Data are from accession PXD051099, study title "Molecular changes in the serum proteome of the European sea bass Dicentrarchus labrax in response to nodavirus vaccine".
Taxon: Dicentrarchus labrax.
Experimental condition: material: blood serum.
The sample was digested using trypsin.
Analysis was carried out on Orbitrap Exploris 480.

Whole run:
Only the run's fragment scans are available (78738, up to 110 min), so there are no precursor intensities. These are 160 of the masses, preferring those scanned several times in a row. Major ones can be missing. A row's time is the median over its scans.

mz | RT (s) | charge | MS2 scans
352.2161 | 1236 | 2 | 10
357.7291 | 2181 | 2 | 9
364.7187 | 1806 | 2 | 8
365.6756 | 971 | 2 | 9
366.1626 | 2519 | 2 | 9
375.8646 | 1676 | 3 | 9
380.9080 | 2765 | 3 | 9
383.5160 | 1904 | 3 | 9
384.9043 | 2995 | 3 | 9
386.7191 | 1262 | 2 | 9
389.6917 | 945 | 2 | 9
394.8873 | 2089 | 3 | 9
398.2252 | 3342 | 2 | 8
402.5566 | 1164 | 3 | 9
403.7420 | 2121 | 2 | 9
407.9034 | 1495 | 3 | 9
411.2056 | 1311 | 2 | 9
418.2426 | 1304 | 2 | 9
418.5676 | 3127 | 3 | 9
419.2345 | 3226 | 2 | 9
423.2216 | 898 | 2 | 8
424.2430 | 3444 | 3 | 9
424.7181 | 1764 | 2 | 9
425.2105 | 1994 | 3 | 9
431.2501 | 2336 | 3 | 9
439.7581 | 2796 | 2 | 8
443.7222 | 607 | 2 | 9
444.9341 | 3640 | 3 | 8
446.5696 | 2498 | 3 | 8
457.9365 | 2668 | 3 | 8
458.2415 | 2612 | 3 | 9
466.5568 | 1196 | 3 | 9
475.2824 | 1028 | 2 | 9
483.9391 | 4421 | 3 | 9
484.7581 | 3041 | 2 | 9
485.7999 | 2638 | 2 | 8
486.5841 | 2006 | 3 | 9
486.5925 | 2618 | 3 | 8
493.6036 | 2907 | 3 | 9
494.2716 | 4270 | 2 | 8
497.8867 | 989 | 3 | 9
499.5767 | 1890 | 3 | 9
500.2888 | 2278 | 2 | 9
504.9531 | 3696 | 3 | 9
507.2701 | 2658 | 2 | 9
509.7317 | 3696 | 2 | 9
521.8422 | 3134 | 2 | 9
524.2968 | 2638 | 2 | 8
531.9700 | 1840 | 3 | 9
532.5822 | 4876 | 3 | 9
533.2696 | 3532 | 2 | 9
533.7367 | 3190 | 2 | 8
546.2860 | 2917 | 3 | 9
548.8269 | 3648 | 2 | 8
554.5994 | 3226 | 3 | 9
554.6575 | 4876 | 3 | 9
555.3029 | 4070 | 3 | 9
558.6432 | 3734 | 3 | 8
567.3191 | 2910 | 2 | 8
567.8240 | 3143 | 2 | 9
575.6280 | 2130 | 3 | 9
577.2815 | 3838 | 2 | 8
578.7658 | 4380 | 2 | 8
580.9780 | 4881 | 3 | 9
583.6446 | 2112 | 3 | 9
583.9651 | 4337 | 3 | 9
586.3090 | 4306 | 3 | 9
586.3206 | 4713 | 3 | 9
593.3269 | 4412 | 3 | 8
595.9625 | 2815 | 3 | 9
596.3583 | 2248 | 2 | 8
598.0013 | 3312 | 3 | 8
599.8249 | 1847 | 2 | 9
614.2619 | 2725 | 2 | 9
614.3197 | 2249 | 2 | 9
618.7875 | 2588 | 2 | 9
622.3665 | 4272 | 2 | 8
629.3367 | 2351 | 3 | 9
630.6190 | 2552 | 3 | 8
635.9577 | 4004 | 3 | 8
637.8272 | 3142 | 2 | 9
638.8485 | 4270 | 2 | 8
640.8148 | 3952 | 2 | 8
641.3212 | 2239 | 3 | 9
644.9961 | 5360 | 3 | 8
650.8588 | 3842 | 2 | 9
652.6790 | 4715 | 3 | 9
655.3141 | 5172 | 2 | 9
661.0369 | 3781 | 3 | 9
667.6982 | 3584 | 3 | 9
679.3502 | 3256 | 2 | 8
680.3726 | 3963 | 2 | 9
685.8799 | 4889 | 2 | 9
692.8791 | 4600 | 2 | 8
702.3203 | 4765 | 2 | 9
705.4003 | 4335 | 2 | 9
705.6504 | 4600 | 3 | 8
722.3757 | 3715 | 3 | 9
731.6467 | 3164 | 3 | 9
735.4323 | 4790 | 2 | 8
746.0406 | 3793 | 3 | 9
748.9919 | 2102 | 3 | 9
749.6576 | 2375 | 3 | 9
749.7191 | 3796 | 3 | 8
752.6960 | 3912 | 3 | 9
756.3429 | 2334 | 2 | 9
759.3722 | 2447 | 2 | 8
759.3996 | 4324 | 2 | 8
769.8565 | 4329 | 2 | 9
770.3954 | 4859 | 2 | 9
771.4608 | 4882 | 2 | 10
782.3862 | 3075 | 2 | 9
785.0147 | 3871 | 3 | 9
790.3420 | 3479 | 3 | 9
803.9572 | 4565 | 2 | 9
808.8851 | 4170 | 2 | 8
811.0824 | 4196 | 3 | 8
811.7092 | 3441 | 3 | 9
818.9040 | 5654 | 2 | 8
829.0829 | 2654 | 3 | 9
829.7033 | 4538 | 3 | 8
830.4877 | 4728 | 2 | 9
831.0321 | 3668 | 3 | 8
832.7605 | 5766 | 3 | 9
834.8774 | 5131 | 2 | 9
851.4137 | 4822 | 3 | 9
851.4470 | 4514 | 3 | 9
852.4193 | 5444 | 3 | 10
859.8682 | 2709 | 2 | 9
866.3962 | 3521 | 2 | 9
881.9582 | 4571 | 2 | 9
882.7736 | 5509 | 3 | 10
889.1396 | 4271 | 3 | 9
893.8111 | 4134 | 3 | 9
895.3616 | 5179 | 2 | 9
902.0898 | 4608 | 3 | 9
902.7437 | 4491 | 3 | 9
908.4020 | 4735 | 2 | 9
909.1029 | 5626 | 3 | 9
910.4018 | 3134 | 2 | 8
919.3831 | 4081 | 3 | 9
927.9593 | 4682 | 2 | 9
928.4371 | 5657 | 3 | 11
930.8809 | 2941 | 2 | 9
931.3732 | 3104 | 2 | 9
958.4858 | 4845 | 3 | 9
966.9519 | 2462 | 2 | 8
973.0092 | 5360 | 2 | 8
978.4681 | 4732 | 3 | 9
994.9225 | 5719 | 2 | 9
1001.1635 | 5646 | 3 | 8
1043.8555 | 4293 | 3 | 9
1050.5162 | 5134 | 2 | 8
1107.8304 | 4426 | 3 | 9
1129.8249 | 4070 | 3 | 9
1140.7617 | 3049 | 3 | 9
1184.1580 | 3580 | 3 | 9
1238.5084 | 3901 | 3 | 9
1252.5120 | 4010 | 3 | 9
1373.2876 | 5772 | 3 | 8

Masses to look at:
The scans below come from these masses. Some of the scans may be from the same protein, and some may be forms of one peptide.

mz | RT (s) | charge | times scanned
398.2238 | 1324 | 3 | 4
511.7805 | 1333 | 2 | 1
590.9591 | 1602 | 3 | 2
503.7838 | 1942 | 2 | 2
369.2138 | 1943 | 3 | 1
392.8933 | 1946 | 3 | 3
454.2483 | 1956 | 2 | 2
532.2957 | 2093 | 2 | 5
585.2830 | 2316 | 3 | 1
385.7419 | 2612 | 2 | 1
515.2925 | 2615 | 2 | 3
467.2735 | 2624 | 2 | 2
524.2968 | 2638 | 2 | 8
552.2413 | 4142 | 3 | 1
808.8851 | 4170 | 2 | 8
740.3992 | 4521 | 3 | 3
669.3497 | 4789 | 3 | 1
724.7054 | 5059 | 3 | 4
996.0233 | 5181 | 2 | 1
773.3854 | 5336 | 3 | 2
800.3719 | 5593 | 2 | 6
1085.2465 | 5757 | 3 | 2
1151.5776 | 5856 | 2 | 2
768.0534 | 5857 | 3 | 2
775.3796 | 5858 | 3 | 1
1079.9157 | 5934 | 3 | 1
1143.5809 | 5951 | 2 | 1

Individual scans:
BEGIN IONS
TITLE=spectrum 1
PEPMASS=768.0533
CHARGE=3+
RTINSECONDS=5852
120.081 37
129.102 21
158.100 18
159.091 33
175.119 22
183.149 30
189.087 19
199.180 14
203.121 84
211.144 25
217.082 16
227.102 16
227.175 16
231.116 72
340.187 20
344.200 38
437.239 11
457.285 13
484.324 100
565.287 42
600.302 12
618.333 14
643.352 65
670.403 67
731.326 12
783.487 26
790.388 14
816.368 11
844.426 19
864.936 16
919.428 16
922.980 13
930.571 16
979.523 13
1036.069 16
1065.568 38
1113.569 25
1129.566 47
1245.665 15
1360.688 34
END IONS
Peaks accounted for:
| m/z | ion |
|---|---|
| 175.12 | y1 |
| 189.09 | a2 |
| 217.08 | b2 |
| 340.19 | int. EPI |
| 437.24 | int. PEPI |
| 565.29 | y10 2+ |
| 600.30 | int. PEPIY |
| 618.33 | int. PIYML |
| 643.35 | y6 |
| 790.39 | y7 |
| 919.43 | y8 |
| 1065.57 | y10-CH4SO |
| 1129.57 | y10 |
Sequence: SEPEPIYMLIPLEM(ox)PSANVR (good)
From: Complement component C9 (A0A8C4F532)
Likely also present: MVILVQEKDGEEFLWPVLR [z=3] - b2 231.12, b3 344.20, b4 457.29, y4 484.32, y5 670.40, y6 783.49, y10 1245.67, y11 1360.69

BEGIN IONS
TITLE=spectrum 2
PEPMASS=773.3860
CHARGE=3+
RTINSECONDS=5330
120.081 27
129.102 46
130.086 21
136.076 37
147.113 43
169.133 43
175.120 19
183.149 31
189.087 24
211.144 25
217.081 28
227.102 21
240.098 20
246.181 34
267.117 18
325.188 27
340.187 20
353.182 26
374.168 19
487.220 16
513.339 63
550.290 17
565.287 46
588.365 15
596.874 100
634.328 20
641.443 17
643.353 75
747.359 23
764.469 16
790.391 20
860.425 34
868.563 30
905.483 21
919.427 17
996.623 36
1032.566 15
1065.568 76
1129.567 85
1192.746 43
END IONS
Against scan 1, the neutral mass is about 16.00 Da heavier. Shared peaks include scan 1's b2, y1, y6, y7, y8, y10 and y10 2+.
Peaks accounted for:
| m/z | ion |
|---|---|
| 136.08 | imm. Y |
| 175.12 | y1 |
| 189.09 | a2 |
| 217.08 | b2 |
| 340.19 | int. EPI |
| 487.22 | int. PLEM(ox) |
| 565.29 | y10 2+ |
| 634.33 | int. PIYM(ox)L |
| 643.35 | y6 |
| 790.39 | y7 |
| 919.43 | y8 |
| 1065.57 | y10-CH4SO |
| 1129.57 | y10 |
Sequence: SEPEPIYM(ox)LIPLEM(ox)PSANVR (good)
From: Complement component C9 (A0A8C4F532)

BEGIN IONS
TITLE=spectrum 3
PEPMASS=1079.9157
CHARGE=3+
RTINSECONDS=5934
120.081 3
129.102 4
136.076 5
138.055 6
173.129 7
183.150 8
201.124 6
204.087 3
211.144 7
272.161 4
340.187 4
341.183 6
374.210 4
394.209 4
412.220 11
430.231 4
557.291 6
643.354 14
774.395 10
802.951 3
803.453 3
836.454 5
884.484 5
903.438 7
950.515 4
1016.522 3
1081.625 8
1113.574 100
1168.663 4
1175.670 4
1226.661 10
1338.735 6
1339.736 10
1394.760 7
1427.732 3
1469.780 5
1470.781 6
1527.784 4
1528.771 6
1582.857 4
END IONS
Peaks accounted for:
| m/z | ion |
|---|---|
| 136.08 | imm. Y |
| 173.13 | a2 |
| 183.15 | int. PI-CO |
| 201.12 | b2 |
| 211.14 | int. PI |
| 272.16 | b3 |
| 340.19 | int. EPI |
| 341.18 | b4-H2O |
| 374.21 | int. PIY |
| 412.22 | b5-H2O |
| 430.23 | b5 |
| 557.29 | y10 2+ |
| 643.35 | y6 |
| 774.40 | y7 |
| 802.95 | b16 2+ |
| 803.45 | b16 2+ 13C |
| 884.48 | b17 2+ |
| 903.44 | y8 |
| 1016.52 | y9 |
| 1113.57 | y10 |
| 1168.66 | b12 |
| 1226.66 | y11 |
| 1339.74 | y12 |
| 1394.76 | b14 |
| 1470.78 | y13 |
Sequence: SIASAPALIKSEPEPIYMLIPLEMPSANVR (good)
From: Complement component C9 (A0A8C4F532)

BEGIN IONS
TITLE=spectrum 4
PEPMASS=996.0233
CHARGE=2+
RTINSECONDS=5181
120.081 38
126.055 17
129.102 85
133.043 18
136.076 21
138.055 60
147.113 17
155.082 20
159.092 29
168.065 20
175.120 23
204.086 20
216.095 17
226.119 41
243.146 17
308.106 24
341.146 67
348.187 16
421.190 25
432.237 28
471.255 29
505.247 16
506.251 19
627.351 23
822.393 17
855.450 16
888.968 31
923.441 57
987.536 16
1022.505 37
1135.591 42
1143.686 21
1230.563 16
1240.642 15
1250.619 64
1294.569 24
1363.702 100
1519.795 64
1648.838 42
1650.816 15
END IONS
Peaks accounted for:
| m/z | ion |
|---|---|
| 120.08 | imm. F |
| 159.09 | imm. W |
| 175.12 | y1 |
| 243.15 | int. NK |
| 432.24 | y3 |
| 471.26 | b4 |
| 627.35 | b6 |
| 822.39 | y6 |
| 855.45 | b8 |
| 888.97 | y15 2+ |
| 923.44 | y7 |
| 1022.51 | y8 |
| 1135.59 | y9 |
| 1250.62 | y10 |
| 1363.70 | y11 |
| 1519.80 | y13 |
| 1648.84 | y14 |
Sequence: VNKEGVLDLVTFQDWAR with an M+1 precursor (firm)
From: Complement component C9 (A0A8C4F532)

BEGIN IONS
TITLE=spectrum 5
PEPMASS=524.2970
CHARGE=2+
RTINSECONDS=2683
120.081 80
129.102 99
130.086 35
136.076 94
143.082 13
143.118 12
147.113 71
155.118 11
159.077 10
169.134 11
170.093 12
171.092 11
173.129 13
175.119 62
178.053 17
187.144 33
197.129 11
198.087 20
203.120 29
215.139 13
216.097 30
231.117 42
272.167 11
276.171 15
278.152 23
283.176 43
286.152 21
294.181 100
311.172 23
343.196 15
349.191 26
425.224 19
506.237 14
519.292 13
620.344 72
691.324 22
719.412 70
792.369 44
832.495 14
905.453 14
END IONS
Peaks accounted for:
| m/z | ion |
|---|---|
| 129.10 | y1-H2O |
| 130.09 | y1-NH3 |
| 147.11 | y1 |
| 198.09 | b3-H2O |
| 216.10 | b3 |
| 278.15 | y2 |
| 311.17 | b4-H2O |
| 343.20 | int. TAVA |
| 349.19 | y3 |
| 519.29 | y5 |
| 620.34 | y6 |
| 719.41 | y7 |
| 832.50 | y8 |
Sequence: GGTLVTAVAMK (firm)
From: Complement component C9 (A0A8C4F532)

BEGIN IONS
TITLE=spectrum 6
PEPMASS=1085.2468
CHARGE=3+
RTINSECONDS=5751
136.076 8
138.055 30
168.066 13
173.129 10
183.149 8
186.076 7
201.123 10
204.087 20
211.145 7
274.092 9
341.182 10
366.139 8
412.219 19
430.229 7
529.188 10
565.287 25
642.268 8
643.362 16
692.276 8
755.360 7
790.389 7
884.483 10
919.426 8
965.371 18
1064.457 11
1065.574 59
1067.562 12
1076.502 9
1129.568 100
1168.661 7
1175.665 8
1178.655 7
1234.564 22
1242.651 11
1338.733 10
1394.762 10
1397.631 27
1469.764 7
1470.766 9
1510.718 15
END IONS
Against scan 3, this peptide measures about 15.99 Da heavier. Shared peaks include that scan's b2, b5, b12, b14 and b17 2+. Moved by the same mass, divided by the ion's charge: scan 3's y7 to 790.39, y8 to 919.43, y10 to 1129.57, y10 2+ to 565.29, y11 to 1242.65.
Peaks accounted for:
| m/z | ion |
|---|---|
| 136.08 | imm. Y |
| 173.13 | a2 |
| 183.15 | int. PI-CO |
| 201.12 | b2 |
| 211.15 | int. PI |
| 341.18 | b4-H2O |
| 412.22 | b5-H2O |
| 430.23 | b5 |
| 565.29 | y10 2+ |
| 790.39 | y7 |
| 884.48 | b17 2+ |
| 919.43 | y8 |
| 1065.57 | y10-CH4SO |
| 1129.57 | y10 |
| 1168.66 | b12 |
| 1178.66 | y11-CH4SO |
| 1242.65 | y11 |
| 1394.76 | b14 |
| 1469.76 | y13-NH3 |
| 1470.77 | y13-NH3 13C |
Sequence: SIASAPALIKSEPEPIYMLIPLEM(ox)PSANVR (good)
From: Complement component C9 (A0A8C4F532)
Likely also present: QNSTDIIYGLVSWGDQC(cam)GR [z=2] - y6 692.28, y9 1064.46, y11 1234.56, y12 1397.63, y13 1510.72

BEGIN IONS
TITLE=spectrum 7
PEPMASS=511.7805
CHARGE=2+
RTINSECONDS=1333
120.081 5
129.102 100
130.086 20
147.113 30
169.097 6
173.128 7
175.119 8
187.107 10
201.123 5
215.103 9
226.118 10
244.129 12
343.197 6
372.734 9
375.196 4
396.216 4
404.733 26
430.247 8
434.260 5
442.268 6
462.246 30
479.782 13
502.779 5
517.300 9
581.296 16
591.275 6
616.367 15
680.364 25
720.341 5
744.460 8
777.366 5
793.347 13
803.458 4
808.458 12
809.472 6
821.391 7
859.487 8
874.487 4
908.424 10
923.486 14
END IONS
Peaks accounted for:
| m/z | ion |
|---|---|
| 129.10 | y1-H2O |
| 130.09 | y1-NH3 |
| 147.11 | y1 |
| 187.11 | a2 |
| 215.10 | b2 |
| 244.13 | int. DK |
| 343.20 | b3 |
| 372.73 | y7-CH4SO 2+ |
| 396.22 | y7-NH3 2+ |
| 404.73 | y7 2+ |
| 430.25 | y8-CH4SO 2+ |
| 434.26 | y4 |
| 442.27 | b4 |
| 462.25 | y8 2+ |
| 479.78 | parent-CH4SO 2+ |
| 502.78 | parent-H2O 2+ |
| 517.30 | y5-CH4SO |
| 581.30 | y5 |
| 616.37 | y6-CH4SO |
| 680.36 | y6 |
| 744.46 | y7-CH4SO |
| 808.46 | y7 |
| 859.49 | y8-CH4SO |
| 923.49 | y8 |
Sequence: VDKVM(ox)TSVK (firm)
From: Complement component C9 (A0A8C4F532)

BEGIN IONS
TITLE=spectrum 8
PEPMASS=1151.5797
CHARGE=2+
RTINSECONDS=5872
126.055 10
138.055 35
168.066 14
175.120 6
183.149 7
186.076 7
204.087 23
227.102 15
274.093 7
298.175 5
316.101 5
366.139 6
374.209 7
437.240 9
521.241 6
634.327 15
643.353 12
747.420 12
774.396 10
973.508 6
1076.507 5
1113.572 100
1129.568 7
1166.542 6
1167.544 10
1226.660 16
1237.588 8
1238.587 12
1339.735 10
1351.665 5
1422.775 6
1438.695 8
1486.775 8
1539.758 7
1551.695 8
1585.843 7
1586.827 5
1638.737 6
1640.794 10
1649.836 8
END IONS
Relative to scan 2, this peptide measures about 15.99 Da lighter. Shared peaks include that scan's y1 and y6. Moved by the same mass: scan 2's y7 to 774.40, y10 to 1113.57.
Peaks accounted for:
| m/z | ion |
|---|---|
| 175.12 | y1 |
| 374.21 | int. PIY |
| 437.24 | int. PEPI |
| 521.24 | int. PIYM(ox) |
| 634.33 | int. PIYM(ox)L |
| 643.35 | y6 |
| 774.40 | y7 |
| 1076.51 | b9 |
| 1113.57 | y10 |
| 1226.66 | y11 |
| 1339.74 | y12 |
| 1422.78 | y13-CH4SO |
| 1486.78 | y13 |
| 1585.84 | y14-CH4SO |
| 1649.84 | y14 |
Sequence: SEPEPIYM(ox)LIPLEMPSANVR (good)
From: Complement component C9 (A0A8C4F532)

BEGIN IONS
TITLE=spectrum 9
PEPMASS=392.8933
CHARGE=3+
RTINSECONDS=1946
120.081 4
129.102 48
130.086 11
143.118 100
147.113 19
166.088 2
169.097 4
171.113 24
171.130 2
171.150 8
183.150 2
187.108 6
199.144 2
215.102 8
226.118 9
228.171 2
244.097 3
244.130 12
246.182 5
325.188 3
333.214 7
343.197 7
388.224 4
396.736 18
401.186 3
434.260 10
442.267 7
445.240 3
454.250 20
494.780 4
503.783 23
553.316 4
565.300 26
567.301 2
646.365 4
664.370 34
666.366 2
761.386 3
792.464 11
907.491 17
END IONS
Peaks accounted for:
| m/z | ion |
|---|---|
| 129.10 | y1-H2O |
| 130.09 | y1-NH3 |
| 143.12 | a2 |
| 147.11 | y1 |
| 169.10 | int. SV-H2O |
| 171.11 | b2 |
| 171.15 | int. VV-CO |
| 187.11 | int. SV |
| 199.14 | int. VV |
| 215.10 | int. VD |
| 228.17 | y2-H2O |
| 244.13 | int. DK |
| 246.18 | y2 |
| 333.21 | y3 |
| 343.20 | int. VDK |
| 388.22 | y7-NH3 2+ |
| 396.74 | y7 2+ |
| 434.26 | y4 |
| 442.27 | int. VVDK |
| 445.24 | y8-H2O 2+ |
| 454.25 | y8 2+ |
| 494.78 | y9-H2O 2+ |
| 503.78 | y9 2+ |
| 553.32 | y10 2+ |
| 565.30 | y5 |
| 646.37 | y6-H2O |
| 664.37 | y6 |
| 792.46 | y7 |
| 907.49 | y8 |
Sequence: AVVDKVMTSVK (firm)
From: Complement component C9 (A0A8C4F532)

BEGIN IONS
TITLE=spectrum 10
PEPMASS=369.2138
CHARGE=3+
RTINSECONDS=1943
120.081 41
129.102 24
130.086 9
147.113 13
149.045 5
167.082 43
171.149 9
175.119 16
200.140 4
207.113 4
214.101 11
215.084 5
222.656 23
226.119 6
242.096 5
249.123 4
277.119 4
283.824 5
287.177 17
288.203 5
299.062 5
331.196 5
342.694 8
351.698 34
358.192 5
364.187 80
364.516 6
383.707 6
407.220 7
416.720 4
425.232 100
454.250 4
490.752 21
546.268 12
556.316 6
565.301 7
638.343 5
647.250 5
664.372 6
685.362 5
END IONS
Compared with scan 9, this peptide measures about 71.04 Da lighter. Recurring here: that scan's y1, y5, y6 and y8 2+.
Peaks accounted for:
| m/z | ion |
|---|---|
| 129.10 | y1-H2O |
| 130.09 | y1-NH3 |
| 147.11 | y1 |
| 171.15 | a2 |
| 425.23 | b4-NH3 |
| 454.25 | y8 2+ |
| 565.30 | y5 |
| 664.37 | y6 |
Sequence: VVDKVMTSVK (fair)
From: Complement component C9 (A0A8C4F532), if the peptide is right

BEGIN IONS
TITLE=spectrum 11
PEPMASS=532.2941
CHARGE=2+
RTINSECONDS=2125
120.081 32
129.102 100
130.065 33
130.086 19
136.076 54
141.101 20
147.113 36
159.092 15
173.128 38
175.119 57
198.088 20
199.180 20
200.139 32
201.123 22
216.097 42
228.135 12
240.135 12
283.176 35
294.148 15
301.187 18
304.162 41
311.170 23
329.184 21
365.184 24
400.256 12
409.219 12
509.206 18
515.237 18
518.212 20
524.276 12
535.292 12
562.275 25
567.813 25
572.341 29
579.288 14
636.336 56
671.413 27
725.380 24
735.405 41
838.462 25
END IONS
Against scan 5, the neutral mass is about 15.99 Da heavier. The peaks in common include that scan's b3 and y1. Moved by the same mass: scan 5's y2 to 294.15, y3 to 365.18, y5 to 535.29, y6 to 636.34, y7 to 735.41.
Peaks accounted for:
| m/z | ion |
|---|---|
| 129.10 | y1-H2O |
| 130.09 | y1-NH3 |
| 147.11 | y1 |
| 198.09 | b3-H2O |
| 216.10 | b3 |
| 294.15 | y2 |
| 301.19 | a4 |
| 311.17 | b4-H2O |
| 329.18 | b4 |
| 365.18 | y3 |
| 400.26 | y4-CH4SO |
| 535.29 | y5 |
| 572.34 | y6-CH4SO |
| 636.34 | y6 |
| 735.41 | y7 |
Sequence: GGTLVTAVAM(ox)K (firm)
From: Complement component C9 (A0A8C4F532)

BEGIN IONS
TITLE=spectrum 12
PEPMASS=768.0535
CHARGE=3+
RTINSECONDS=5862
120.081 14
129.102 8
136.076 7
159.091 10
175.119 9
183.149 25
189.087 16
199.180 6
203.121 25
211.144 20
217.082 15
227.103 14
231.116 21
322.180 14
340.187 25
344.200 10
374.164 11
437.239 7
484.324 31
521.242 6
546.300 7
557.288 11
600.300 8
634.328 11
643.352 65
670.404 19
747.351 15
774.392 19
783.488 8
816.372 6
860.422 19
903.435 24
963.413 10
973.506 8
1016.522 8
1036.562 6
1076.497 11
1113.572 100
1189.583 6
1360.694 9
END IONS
The same precursor as scan 1 and at about the same time. A modification may sit on another residue here, which would move the fragments between the two sites. Shared peaks include scan 1's b2, y1 and y6.
Peaks accounted for:
| m/z | ion |
|---|---|
| 136.08 | imm. Y |
| 175.12 | y1 |
| 183.15 | int. PI-CO |
| 189.09 | a2 |
| 211.14 | int. PI |
| 217.08 | b2 |
| 227.10 | int. EP |
| 322.18 | y6 2+ |
| 340.19 | int. EPI |
| 437.24 | int. PEPI |
| 521.24 | int. PIYM(ox) |
| 546.30 | y5 |
| 557.29 | y10 2+ |
| 600.30 | int. PEPIY |
| 634.33 | int. PIYM(ox)L |
| 643.35 | y6 |
| 774.39 | y7 |
| 816.37 | b7 |
| 903.44 | y8 |
| 963.41 | b8 |
| 1016.52 | y9 |
| 1076.50 | b9 |
| 1113.57 | y10 |
| 1189.58 | b10 |
Sequence: SEPEPIYM(ox)LIPLEMPSANVR (firm)
From: Complement component C9 (A0A8C4F532)
Likely also present: MVILVQEKDGEEFLWPVLR [z=3] - b2 231.12, b3 344.20, y4 484.32, y5 670.40, y6 783.49, y11 1360.69

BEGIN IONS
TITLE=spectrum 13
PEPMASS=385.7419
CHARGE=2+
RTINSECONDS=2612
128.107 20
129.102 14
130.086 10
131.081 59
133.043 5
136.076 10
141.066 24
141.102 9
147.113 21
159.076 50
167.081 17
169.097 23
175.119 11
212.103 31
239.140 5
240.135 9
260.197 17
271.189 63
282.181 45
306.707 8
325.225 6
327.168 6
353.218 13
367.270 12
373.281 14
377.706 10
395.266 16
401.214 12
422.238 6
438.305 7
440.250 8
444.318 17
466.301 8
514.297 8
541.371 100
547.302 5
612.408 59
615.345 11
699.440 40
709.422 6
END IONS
Peaks accounted for:
| m/z | ion |
|---|---|
| 129.10 | y1-H2O |
| 130.09 | y1-NH3 |
| 131.08 | a2 |
| 141.07 | b2-H2O |
| 141.10 | int. AP-CO |
| 147.11 | y1 |
| 159.08 | b2 |
| 169.10 | int. AP |
| 212.10 | b3-H2O |
| 240.14 | int. APA |
| 260.20 | y2 |
| 271.19 | y5 2+ |
| 282.18 | int. PAL |
| 306.71 | y6 2+ |
| 327.17 | b4 |
| 353.22 | int. APAL |
| 373.28 | y3 |
| 395.27 | int. PALI |
| 444.32 | y4 |
| 541.37 | y5 |
| 612.41 | y6 |
| 699.44 | y7 |
Sequence: ASAPALIK (firm)
From: Complement component C9 (A0A8C4F532)

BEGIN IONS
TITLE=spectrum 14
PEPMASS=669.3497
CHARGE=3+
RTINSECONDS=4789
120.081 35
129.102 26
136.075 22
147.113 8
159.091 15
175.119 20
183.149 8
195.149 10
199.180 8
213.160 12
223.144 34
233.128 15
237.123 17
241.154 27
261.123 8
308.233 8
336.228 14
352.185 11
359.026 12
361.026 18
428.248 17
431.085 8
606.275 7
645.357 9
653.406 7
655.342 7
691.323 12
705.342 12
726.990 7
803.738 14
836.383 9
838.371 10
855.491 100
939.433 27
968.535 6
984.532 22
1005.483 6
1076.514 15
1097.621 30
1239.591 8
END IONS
Peaks accounted for:
| m/z | ion |
|---|---|
| 120.08 | imm. F |
| 159.09 | imm. W |
| 175.12 | y1 |
| 691.32 | y5 |
| 838.37 | y6 |
| 939.43 | y7 |
| 968.54 | b9 |
Sequence: VNKEGVLDLVTFQDW(ox)AR (speculative)
From: Complement component C9 (A0A8C4F532), if the peptide is right

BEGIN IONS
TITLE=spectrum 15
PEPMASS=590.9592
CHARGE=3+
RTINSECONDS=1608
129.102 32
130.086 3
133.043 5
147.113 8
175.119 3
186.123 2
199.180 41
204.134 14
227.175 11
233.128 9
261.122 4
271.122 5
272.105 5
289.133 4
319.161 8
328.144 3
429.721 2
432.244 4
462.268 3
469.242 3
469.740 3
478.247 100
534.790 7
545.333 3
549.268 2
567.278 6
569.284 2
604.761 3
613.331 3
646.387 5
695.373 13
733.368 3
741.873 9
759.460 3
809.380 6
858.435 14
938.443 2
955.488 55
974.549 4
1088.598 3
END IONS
Peaks accounted for:
| m/z | ion |
|---|---|
| 129.10 | y1-H2O |
| 130.09 | y1-NH3 |
| 133.04 | a1 |
| 147.11 | y1 |
| 186.12 | y2-H2O |
| 204.13 | y2 |
| 271.12 | b2-H2O |
| 272.11 | b2-NH3 |
| 289.13 | b2 |
| 319.16 | y3 |
| 432.24 | y4 |
| 545.33 | y5 |
| 604.76 | b11-H2O 2+ |
| 613.33 | y12 2+ |
| 741.87 | y14 2+ |
| 759.46 | y7 |
| 974.55 | y10 |
| 1088.60 | y11 |
Sequence: C(cam)KPC(cam)HNGGTLTLLDGK (firm)
From: Complement component C9 (A0A8C4F532)

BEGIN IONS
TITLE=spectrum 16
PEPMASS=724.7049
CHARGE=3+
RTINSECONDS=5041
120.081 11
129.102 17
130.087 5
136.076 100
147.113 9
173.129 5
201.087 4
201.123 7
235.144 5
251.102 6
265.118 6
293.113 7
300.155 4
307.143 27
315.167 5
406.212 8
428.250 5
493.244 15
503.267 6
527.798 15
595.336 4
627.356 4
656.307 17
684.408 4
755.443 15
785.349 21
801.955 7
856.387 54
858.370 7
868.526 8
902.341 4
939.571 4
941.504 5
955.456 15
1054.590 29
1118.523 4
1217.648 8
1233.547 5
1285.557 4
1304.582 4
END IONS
Peaks accounted for:
| m/z | ion |
|---|---|
| 129.10 | y1-H2O |
| 130.09 | y1-NH3 |
| 136.08 | imm. Y |
| 147.11 | y1 |
| 173.13 | a2 |
| 201.09 | int. AE |
| 201.12 | b2 |
| 251.10 | int. YS |
| 265.12 | int. EY-CO |
| 293.11 | int. EY |
| 300.16 | int. IAD |
| 307.14 | y2 |
| 315.17 | b3 |
| 406.21 | y3 |
| 428.25 | b4 |
| 493.24 | y4 |
| 527.80 | b10 2+ |
| 656.31 | y5 |
| 684.41 | b6 |
| 755.44 | b7 |
| 785.35 | y6 |
| 856.39 | y7 |
| 868.53 | b8 |
| 939.57 | b9 |
| 955.46 | y8 |
| 1054.59 | b10 |
| 1118.52 | y9 |
| 1217.65 | b11 |
| 1233.55 | y10 |
| 1304.58 | y11 |
Sequence: ISNLKQAIADYVAEYSVC(cam)K (firm)
From: Complement component C9 (A0A8C4F532)

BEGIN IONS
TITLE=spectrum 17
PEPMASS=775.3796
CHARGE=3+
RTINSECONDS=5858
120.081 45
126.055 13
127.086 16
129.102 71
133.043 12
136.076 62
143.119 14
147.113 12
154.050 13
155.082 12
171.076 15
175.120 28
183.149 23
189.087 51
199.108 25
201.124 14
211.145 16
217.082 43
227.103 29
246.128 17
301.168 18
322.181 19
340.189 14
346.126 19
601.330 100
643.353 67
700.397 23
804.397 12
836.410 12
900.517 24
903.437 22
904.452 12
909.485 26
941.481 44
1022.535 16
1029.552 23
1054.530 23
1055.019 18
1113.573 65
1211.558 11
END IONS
Peaks accounted for: none
Sequence: none found

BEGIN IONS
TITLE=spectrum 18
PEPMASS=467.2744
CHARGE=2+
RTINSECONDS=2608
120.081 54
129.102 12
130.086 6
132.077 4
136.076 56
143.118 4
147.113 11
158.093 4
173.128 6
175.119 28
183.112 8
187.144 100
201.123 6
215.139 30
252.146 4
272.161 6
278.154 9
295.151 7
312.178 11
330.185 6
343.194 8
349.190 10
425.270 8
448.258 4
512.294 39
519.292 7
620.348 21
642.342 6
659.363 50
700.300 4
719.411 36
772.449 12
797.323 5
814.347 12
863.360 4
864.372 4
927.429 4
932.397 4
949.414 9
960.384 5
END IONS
Compared with scan 5, this peptide measures about 114.05 Da lighter. Recurring here: that scan's y1, y2, y3, y5, y6 and y7.
Peaks accounted for:
| m/z | ion |
|---|---|
| 129.10 | y1-H2O |
| 130.09 | y1-NH3 |
| 147.11 | y1 |
| 187.14 | a2 |
| 215.14 | b2 |
| 272.16 | int. VTA |
| 278.15 | y2 |
| 349.19 | y3 |
| 448.26 | y4 |
| 519.29 | y5 |
| 620.35 | y6 |
| 719.41 | y7 |
Sequence: TLVTAVAMK (firm)
From: Complement component C9 (A0A8C4F532)

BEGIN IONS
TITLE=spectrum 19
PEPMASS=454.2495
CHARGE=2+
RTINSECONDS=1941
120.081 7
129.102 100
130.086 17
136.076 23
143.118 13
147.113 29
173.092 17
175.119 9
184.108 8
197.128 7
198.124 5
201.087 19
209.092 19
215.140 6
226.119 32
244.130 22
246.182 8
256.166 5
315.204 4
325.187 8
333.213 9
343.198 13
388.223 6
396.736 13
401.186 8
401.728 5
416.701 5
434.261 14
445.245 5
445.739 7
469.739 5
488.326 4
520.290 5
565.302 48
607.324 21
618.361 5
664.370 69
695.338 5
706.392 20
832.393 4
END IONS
Compared with scan 9, the neutral mass is about 269.17 Da lighter. Recurring here: scan 9's y1, y2, y3, y4, y5, y6 and y7 2+.
Peaks accounted for:
| m/z | ion |
|---|---|
| 129.10 | y1-H2O |
| 130.09 | y1-NH3 |
| 147.11 | y1 |
| 226.12 | b2-H2O |
| 244.13 | b2 |
| 246.18 | y2 |
| 315.20 | a3 |
| 325.19 | b3-H2O |
| 333.21 | y3 |
| 343.20 | b3 |
| 388.22 | y7-NH3 2+ |
| 396.74 | y7 2+ |
| 434.26 | y4 |
| 445.25 | parent-H2O 2+ |
| 445.74 | parent-NH3 2+ |
| 565.30 | y5 |
| 664.37 | y6 |
Sequence: DKVMTSVK (firm)
From: Complement component C9 (A0A8C4F532)

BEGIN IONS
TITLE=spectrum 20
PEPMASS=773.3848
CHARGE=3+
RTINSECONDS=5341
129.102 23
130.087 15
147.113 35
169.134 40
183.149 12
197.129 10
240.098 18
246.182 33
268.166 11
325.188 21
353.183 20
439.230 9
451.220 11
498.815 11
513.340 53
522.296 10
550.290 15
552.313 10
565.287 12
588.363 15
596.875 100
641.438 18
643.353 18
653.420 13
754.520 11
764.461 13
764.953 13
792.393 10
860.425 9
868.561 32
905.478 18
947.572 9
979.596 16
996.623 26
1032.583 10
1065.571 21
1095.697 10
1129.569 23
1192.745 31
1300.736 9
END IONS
Same precursor as scan 2 and at about the same time. Shared peaks include scan 2's y6, y10 and y10 2+.
Peaks accounted for:
| m/z | ion |
|---|---|
| 451.22 | y8-H2O 2+ |
| 565.29 | y10 2+ |
| 643.35 | y6 |
| 1065.57 | y10-CH4SO |
| 1129.57 | y10 |
Sequence: SEPEPIYM(ox)LIPLEM(ox)PSANVR (tentative)
From: Complement component C9 (A0A8C4F532), if the peptide is right

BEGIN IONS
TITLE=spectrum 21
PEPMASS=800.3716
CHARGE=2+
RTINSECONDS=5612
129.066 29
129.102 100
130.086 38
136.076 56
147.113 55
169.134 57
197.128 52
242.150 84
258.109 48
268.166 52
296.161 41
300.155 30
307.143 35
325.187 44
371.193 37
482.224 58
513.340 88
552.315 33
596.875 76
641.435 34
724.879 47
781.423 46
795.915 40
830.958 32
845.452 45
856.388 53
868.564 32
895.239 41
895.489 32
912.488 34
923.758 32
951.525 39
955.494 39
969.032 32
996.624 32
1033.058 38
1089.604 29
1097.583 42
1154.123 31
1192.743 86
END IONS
Relative to scan 16, this peptide measures about 572.36 Da lighter. Shared peaks include that scan's y1, y2 and y7. Shifted by that mass: that scan's b8 to 296.16 (b3 here), b10 to 482.22 (b5 here).
Peaks accounted for:
| m/z | ion |
|---|---|
| 129.10 | y1-H2O |
| 130.09 | y1-NH3 |
| 136.08 | imm. Y |
| 147.11 | y1 |
| 268.17 | a3 |
| 296.16 | b3 |
| 300.16 | int. IAD |
| 307.14 | y2 |
| 371.19 | int. AIAD |
| 482.22 | b5 |
| 856.39 | y7 |
Sequence: (pyro)-QAIADYVAEYSVC(cam)K (good)
From: Complement component C9 (A0A8C4F532)

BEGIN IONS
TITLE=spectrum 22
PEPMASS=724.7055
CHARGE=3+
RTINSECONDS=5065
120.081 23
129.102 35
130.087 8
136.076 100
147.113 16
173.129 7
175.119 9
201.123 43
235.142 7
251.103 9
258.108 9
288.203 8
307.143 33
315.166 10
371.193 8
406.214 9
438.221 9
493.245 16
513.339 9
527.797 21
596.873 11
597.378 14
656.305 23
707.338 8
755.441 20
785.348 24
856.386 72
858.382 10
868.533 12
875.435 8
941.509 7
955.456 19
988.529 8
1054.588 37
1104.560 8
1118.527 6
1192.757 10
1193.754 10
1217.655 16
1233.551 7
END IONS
The same precursor as scan 16 and at about the same time. Recurring here: that scan's y3, y4, y5, y6, y7, y8, y9 and y10.
Peaks accounted for:
| m/z | ion |
|---|---|
| 129.10 | y1-H2O |
| 130.09 | y1-NH3 |
| 136.08 | imm. Y |
| 147.11 | y1 |
| 173.13 | a2 |
| 201.12 | b2 |
| 251.10 | int. YS |
| 307.14 | y2 |
| 315.17 | b3 |
| 371.19 | int. AIAD |
| 406.21 | y3 |
| 493.25 | y4 |
| 527.80 | b10 2+ |
| 656.31 | y5 |
| 755.44 | b7 |
| 785.35 | y6 |
| 856.39 | y7 |
| 868.53 | b8 |
| 875.44 | b16-NH3 2+ |
| 955.46 | y8 |
| 1054.59 | b10 |
| 1118.53 | y9 |
| 1217.66 | b11 |
| 1233.55 | y10 |
Sequence: ISNLKQAIADYVAEYSVC(cam)K (firm)
From: Complement component C9 (A0A8C4F532)

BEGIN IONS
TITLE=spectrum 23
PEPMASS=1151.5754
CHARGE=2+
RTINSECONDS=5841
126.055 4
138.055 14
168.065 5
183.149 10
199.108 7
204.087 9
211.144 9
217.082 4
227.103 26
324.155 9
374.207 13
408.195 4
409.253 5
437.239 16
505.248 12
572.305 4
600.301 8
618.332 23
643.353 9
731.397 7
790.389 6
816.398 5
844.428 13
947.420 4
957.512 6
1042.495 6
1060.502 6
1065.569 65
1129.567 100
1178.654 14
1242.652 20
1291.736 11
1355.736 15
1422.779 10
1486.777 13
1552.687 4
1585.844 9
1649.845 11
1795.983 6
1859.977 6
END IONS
The same neutral mass as scan 1, in a different charge state and at about the same time. Shared peaks include that scan's b2, y6, y7 and y10.
Peaks accounted for:
| m/z | ion |
|---|---|
| 217.08 | b2 |
| 324.16 | int. PEP |
| 374.21 | int. PIY |
| 408.20 | int. IYM |
| 437.24 | int. PEPI |
| 505.25 | int. PIYM |
| 600.30 | int. PEPIY |
| 618.33 | int. PIYML |
| 643.35 | y6 |
| 790.39 | y7 |
| 947.42 | b8 |
| 1042.50 | b9-H2O |
| 1060.50 | b9 |
| 1065.57 | y10-CH4SO |
| 1129.57 | y10 |
| 1178.65 | y11-CH4SO |
| 1242.65 | y11 |
| 1291.74 | y12-CH4SO |
| 1355.74 | y12 |
| 1422.78 | y13-CH4SO |
| 1486.78 | y13 |
| 1585.84 | y14-CH4SO |
| 1649.85 | y14 |
| 1795.98 | y16-CH4SO |
| 1859.98 | y16 |
Sequence: SEPEPIYMLIPLEM(ox)PSANVR (good)
From: Complement component C9 (A0A8C4F532)

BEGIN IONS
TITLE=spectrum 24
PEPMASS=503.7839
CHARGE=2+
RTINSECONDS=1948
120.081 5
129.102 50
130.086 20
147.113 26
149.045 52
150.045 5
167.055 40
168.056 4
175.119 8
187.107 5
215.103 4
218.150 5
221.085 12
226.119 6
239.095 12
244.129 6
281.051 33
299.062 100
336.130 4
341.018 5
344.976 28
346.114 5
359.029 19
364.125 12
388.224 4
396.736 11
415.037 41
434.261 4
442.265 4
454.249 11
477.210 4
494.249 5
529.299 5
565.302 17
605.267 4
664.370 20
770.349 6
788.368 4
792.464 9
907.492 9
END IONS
Relative to scan 7, this peptide measures about 15.99 Da lighter. Shared peaks include that scan's b2, b4, y1 and y4. Moved by the same mass, divided by the ion's charge: scan 7's y5 to 565.30, y6 to 664.37, y7 to 792.46, y7 2+ to 396.74, y8 to 907.49.
Peaks accounted for:
| m/z | ion |
|---|---|
| 129.10 | y1-H2O |
| 130.09 | y1-NH3 |
| 147.11 | y1 |
| 187.11 | a2 |
| 215.10 | b2 |
| 388.22 | y7-NH3 2+ |
| 396.74 | y7 2+ |
| 434.26 | y4 |
| 442.27 | b4 |
| 454.25 | y8 2+ |
| 565.30 | y5 |
| 664.37 | y6 |
| 792.46 | y7 |
| 907.49 | y8 |
Sequence: VDKVMTSVK (firm)
From: Complement component C9 (A0A8C4F532)

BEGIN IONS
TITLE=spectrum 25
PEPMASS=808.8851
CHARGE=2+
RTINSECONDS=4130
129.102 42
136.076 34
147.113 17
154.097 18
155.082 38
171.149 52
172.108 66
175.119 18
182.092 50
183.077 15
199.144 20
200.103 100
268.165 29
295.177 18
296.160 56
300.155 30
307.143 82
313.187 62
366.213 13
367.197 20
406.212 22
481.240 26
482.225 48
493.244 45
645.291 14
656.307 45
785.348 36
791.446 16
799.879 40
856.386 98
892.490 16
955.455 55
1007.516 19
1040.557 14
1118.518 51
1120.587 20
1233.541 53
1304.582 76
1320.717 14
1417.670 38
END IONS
Compared with scan 21, the neutral mass is about 17.03 Da heavier. The peaks in common include scan 21's y1, y2 and y7. Moved by the same mass: scan 21's b3 to 313.19.
Peaks accounted for:
| m/z | ion |
|---|---|
| 129.10 | y1-H2O |
| 136.08 | imm. Y |
| 147.11 | y1 |
| 172.11 | a2 |
| 182.09 | b2-H2O |
| 183.08 | b2-NH3 |
| 200.10 | b2 |
| 295.18 | b3-H2O |
| 296.16 | b3-NH3 |
| 300.16 | int. IAD |
| 307.14 | y2 |
| 313.19 | b3 |
| 366.21 | b4-H2O |
| 367.20 | b4-NH3 |
| 406.21 | y3 |
| 481.24 | b5-H2O |
| 482.23 | b5-NH3 |
| 493.24 | y4 |
| 645.29 | b6-NH3 |
| 656.31 | y5 |
| 785.35 | y6 |
| 799.88 | parent-H2O 2+ |
| 856.39 | y7 |
| 955.46 | y8 |
| 1118.52 | y9 |
| 1233.54 | y10 |
| 1304.58 | y11 |
| 1417.67 | y12 |
Sequence: QAIADYVAEYSVC(cam)K (firm)
From: Complement component C9 (A0A8C4F532)

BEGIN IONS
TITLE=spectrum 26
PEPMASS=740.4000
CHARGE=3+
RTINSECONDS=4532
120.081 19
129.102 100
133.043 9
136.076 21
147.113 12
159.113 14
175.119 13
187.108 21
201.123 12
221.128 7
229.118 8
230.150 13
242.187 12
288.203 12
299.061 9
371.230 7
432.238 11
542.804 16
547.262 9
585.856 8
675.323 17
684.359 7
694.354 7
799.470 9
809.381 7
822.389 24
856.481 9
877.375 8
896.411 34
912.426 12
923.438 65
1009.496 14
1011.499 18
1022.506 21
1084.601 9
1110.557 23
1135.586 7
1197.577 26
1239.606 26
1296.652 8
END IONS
Peaks accounted for:
| m/z | ion |
|---|---|
| 120.08 | imm. F |
| 175.12 | y1 |
| 230.15 | b2 |
| 432.24 | y3 |
| 542.80 | b10 2+ |
| 547.26 | y4 |
| 675.32 | y5 |
| 822.39 | y6 |
| 856.48 | b8 |
| 923.44 | y7 |
| 1022.51 | y8 |
| 1084.60 | b10 |
| 1135.59 | y9 |
Sequence: TKVNKEGVLDLVTFQDWAR (firm)
From: Complement component C9 (A0A8C4F532)

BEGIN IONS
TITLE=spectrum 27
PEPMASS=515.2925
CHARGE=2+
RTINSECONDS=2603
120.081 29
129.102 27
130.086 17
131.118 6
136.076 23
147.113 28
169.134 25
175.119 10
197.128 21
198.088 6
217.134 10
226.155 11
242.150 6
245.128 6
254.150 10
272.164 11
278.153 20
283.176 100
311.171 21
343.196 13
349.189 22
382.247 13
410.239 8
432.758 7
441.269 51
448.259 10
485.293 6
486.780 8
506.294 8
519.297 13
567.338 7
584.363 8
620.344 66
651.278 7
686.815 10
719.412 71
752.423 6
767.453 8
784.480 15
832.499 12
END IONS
Against scan 5, this peptide measures about 18.01 Da lighter. Shared peaks include scan 5's y1, y2, y3, y5, y6, y7 and y8. Shifted by that mass: that scan's b3 to 198.09.
Peaks accounted for:
| m/z | ion |
|---|---|
| 129.10 | y1-H2O |
| 130.09 | y1-NH3 |
| 147.11 | y1 |
| 169.13 | int. T(-h2o)L-CO |
| 197.13 | int. T(-h2o)L |
| 198.09 | b3 |
| 242.15 | int. AVA |
| 254.15 | int. GT(-h2o)L |
| 278.15 | y2 |
| 283.18 | a4 |
| 311.17 | b4 |
| 343.20 | int. TAVA |
| 349.19 | y3 |
| 382.25 | a5 |
| 410.24 | b5 |
| 448.26 | y4 |
| 486.78 | y10 2+ |
| 519.30 | y5 |
| 620.34 | y6 |
| 719.41 | y7 |
| 752.42 | b9 |
| 832.50 | y8 |
Sequence: GGT(-h2o)LVTAVAMK (good)
From: Complement component C9 (A0A8C4F532)

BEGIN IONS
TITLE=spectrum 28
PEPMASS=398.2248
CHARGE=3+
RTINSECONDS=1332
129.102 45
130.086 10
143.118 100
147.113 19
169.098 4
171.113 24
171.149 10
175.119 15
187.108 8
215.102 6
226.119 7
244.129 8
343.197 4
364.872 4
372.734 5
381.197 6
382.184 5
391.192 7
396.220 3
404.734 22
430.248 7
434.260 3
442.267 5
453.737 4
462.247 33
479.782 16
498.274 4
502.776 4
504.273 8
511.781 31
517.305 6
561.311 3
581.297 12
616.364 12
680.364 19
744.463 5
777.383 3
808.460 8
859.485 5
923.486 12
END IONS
Against scan 9, this peptide measures about 15.99 Da heavier. The peaks in common include that scan's b2, y1 and y4. Shifted by that mass, divided by the ion's charge: that scan's y5 to 581.30, y6 to 680.36, y7 to 808.46, y7 2+ to 404.73, y8 to 923.49.
Peaks accounted for:
| m/z | ion |
|---|---|
| 129.10 | y1-H2O |
| 130.09 | y1-NH3 |
| 143.12 | a2 |
| 147.11 | y1 |
| 169.10 | int. SV-H2O |
| 171.11 | b2 |
| 187.11 | int. SV |
| 215.10 | int. VD |
| 244.13 | int. DK |
| 343.20 | int. VDK |
| 372.73 | y7-CH4SO 2+ |
| 396.22 | y7-NH3 2+ |
| 404.73 | y7 2+ |
| 430.25 | y8-CH4SO 2+ |
| 434.26 | y4 |
| 442.27 | int. VVDK |
| 453.74 | y8-NH3 2+ |
| 462.25 | y8 2+ |
| 479.78 | y9-CH4SO 2+ |
| 502.78 | y9-H2O 2+ |
| 511.78 | y9 2+ |
| 561.31 | y10 2+ |
| 581.30 | y5 |
| 616.36 | y6-CH4SO |
| 680.36 | y6 |
| 744.46 | y7-CH4SO |
| 808.46 | y7 |
| 859.49 | y8-CH4SO |
| 923.49 | y8 |
Sequence: AVVDKVM(ox)TSVK (firm)
From: Complement component C9 (A0A8C4F532)

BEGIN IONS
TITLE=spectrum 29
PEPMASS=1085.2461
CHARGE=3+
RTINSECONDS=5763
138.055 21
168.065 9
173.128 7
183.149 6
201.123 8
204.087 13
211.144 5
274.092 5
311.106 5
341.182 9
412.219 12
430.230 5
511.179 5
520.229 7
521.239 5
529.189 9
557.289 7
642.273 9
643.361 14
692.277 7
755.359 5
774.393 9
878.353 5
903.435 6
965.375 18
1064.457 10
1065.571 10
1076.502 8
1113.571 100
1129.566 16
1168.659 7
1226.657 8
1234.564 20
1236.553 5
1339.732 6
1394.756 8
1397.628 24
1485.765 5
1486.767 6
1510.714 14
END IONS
The same precursor as scan 6 and at about the same time. A modification may sit on another residue here, which would move the fragments between the two sites. The peaks in common include that scan's b2, b5, b12 and b14.
Peaks accounted for:
| m/z | ion |
|---|---|
| 173.13 | a2 |
| 183.15 | int. PI-CO |
| 201.12 | b2 |
| 211.14 | int. PI |
| 311.11 | int. YM(ox) |
| 341.18 | b4-H2O |
| 412.22 | b5-H2O |
| 430.23 | b5 |
| 521.24 | int. PIYM(ox) |
| 557.29 | y10 2+ |
| 774.39 | y7 |
| 903.44 | y8 |
| 1113.57 | y10 |
| 1168.66 | b12 |
| 1226.66 | y11 |
| 1339.73 | y12 |
| 1394.76 | b14 |
| 1486.77 | y13 |
Sequence: SIASAPALIKSEPEPIYM(ox)LIPLEMPSANVR (good)
From: Complement component C9 (A0A8C4F532)
Likely also present: QNSTDIIYGLVSWGDQC(cam)GR [z=2] - y4 520.23, y6 692.28, y7 878.35, y9 1064.46, y11 1234.56, y12 1397.63, y13 1510.71

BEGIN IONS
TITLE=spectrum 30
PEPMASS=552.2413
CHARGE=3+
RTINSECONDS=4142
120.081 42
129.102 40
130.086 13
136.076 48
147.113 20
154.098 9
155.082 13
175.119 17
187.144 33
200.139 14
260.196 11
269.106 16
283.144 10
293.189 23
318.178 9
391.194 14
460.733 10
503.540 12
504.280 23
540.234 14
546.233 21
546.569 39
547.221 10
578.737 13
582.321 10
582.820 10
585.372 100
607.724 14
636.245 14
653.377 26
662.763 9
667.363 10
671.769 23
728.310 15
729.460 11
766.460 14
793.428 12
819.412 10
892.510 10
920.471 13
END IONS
Peaks accounted for:
| m/z | ion |
|---|---|
| 129.10 | y1-H2O |
| 130.09 | y1-NH3 |
| 136.08 | imm. Y |
| 147.11 | y1 |
| 546.23 | parent-H2O 3+ |
| 546.57 | parent-NH3 3+ |
| 578.74 | y9 2+ |
| 636.25 | y10 2+ |
| 662.76 | y11-H2O 2+ |
| 671.77 | y11 2+ |
| 728.31 | y12 2+ |
Sequence: QAIADYVAEYSVC(cam)K and a calcium ion in place of two protons (+37.947 Da), position not fixed by the fragments (tentative)
From: Complement component C9 (A0A8C4F532), if the peptide is right

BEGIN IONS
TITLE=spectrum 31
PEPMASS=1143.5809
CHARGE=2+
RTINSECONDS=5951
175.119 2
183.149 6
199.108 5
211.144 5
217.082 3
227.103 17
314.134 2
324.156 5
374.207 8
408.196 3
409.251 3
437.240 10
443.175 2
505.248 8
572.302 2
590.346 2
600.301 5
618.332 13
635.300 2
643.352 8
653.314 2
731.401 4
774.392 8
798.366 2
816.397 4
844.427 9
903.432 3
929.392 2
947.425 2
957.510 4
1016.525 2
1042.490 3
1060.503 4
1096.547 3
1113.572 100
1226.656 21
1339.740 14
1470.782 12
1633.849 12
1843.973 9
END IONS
Compared with scan 23, this peptide measures about 15.99 Da lighter. The peaks in common include scan 23's b2, b8, b9 and y6. Moved by the same mass: scan 23's y7 to 774.39, y10 to 1113.57, y11 to 1226.66, y12 to 1339.74, y13 to 1470.78.
Peaks accounted for:
| m/z | ion |
|---|---|
| 175.12 | y1 |
| 183.15 | int. PI-CO |
| 199.11 | int. EP-CO |
| 211.14 | int. PI |
| 217.08 | b2 |
| 227.10 | int. EP |
| 314.13 | b3 |
| 324.16 | int. PEP |
| 374.21 | int. PIY |
| 408.20 | int. IYM |
| 437.24 | int. PEPI |
| 443.18 | b4 |
| 505.25 | int. PIYM |
| 600.30 | int. PEPIY |
| 618.33 | int. PIYML |
| 635.30 | b6-H2O |
| 643.35 | y6 |
| 653.31 | b6 |
| 774.39 | y7 |
| 798.37 | b7-H2O |
| 903.43 | y8 |
| 947.43 | b8 |
| 1016.53 | y9 |
| 1042.49 | b9-H2O |
| 1060.50 | b9 |
| 1096.55 | y10-NH3 |
| 1113.57 | y10 |
| 1226.66 | y11 |
| 1339.74 | y12 |
| 1470.78 | y13 |
| 1633.85 | y14 |
| 1843.97 | y16 |
Sequence: SEPEPIYMLIPLEMPSANVR (firm)
From: Complement component C9 (A0A8C4F532)

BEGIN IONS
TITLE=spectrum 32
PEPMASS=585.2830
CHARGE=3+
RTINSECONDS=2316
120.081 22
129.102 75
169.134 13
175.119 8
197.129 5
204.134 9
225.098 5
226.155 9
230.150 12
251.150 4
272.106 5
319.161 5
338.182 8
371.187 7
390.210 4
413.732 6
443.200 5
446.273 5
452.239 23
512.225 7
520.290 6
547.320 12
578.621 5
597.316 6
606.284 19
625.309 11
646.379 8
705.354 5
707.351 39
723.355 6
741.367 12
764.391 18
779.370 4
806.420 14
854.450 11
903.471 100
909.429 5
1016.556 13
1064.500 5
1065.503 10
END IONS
Peaks accounted for:
| m/z | ion |
|---|---|
| 129.10 | y1-H2O |
| 204.13 | y2 |
| 272.11 | b2 |
| 319.16 | y3 |
| 646.38 | y6 |
Sequence: C(pyrocam)KPC(cam)HNGGTLTLLDGK (tentative)
From: Complement component C9 (A0A8C4F532), if the peptide is right

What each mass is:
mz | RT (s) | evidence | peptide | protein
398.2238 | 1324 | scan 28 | AVVDKVM(ox)TSVK | Complement component C9 (A0A8C4F532)
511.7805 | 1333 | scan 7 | VDKVM(ox)TSVK | Complement component C9 (A0A8C4F532)
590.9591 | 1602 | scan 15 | C(cam)KPC(cam)HNGGTLTLLDGK | Complement component C9 (A0A8C4F532)
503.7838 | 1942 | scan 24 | VDKVMTSVK | Complement component C9 (A0A8C4F532)
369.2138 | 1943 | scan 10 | VVDKVMTSVK (uncertain) | Complement component C9 (A0A8C4F532), if the peptide is right
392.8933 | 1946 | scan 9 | AVVDKVMTSVK | Complement component C9 (A0A8C4F532)
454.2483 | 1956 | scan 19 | DKVMTSVK | Complement component C9 (A0A8C4F532)
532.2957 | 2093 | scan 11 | GGTLVTAVAM(ox)K | Complement component C9 (A0A8C4F532)
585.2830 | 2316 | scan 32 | C(pyrocam)KPC(cam)HNGGTLTLLDGK (only a guess) | Complement component C9 (A0A8C4F532), if the peptide is right
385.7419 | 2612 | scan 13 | ASAPALIK | Complement component C9 (A0A8C4F532)
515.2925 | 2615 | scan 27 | GGT(-h2o)LVTAVAMK | Complement component C9 (A0A8C4F532)
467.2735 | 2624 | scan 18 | TLVTAVAMK | Complement component C9 (A0A8C4F532)
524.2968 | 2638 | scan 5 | GGTLVTAVAMK | Complement component C9 (A0A8C4F532)
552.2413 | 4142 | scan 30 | QAIADYVAEYSVC(cam)K with a calcium ion in place of two protons (+37.947 Da) (unlocalised) (only a guess) | Complement component C9 (A0A8C4F532), if the peptide is right
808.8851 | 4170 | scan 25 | QAIADYVAEYSVC(cam)K | Complement component C9 (A0A8C4F532)
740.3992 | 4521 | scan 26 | TKVNKEGVLDLVTFQDWAR | Complement component C9 (A0A8C4F532)
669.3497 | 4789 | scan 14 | VNKEGVLDLVTFQDW(ox)AR (only a guess) | Complement component C9 (A0A8C4F532), if the peptide is right
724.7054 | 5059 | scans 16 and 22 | ISNLKQAIADYVAEYSVC(cam)K | Complement component C9 (A0A8C4F532)
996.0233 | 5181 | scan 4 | VNKEGVLDLVTFQDWAR with an M+1 precursor | Complement component C9 (A0A8C4F532)
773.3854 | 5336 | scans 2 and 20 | SEPEPIYM(ox)LIPLEM(ox)PSANVR | Complement component C9 (A0A8C4F532)
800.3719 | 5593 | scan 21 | (pyro)-QAIADYVAEYSVC(cam)K | Complement component C9 (A0A8C4F532)
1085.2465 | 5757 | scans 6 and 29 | SIASAPALIKSEPEPIYMLIPLEM(ox)PSANVR | Complement component C9 (A0A8C4F532)
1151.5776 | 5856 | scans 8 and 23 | SEPEPIYMLIPLEM(ox)PSANVR | Complement component C9 (A0A8C4F532)
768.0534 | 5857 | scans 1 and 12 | SEPEPIYM(ox)LIPLEMPSANVR | Complement component C9 (A0A8C4F532)
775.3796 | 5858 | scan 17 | unlabelled | -
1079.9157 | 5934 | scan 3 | SIASAPALIKSEPEPIYMLIPLEMPSANVR | Complement component C9 (A0A8C4F532)
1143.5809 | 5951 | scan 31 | SEPEPIYMLIPLEMPSANVR | Complement component C9 (A0A8C4F532)

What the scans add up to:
- Scans 1, 2, 3, 4, 5, 6, 7, 8, 9, 11, 12, 13, 15, 16, 18, 19, 21, 22, 23, 24, 25, 26, 27, 28, 29 and 31: 13 peptides of Complement component C9 (A0A8C4F532). These scans cover residues 472-577 of its 654 residues. Scans 10, 14, 20, 30 and 32 may belong here too.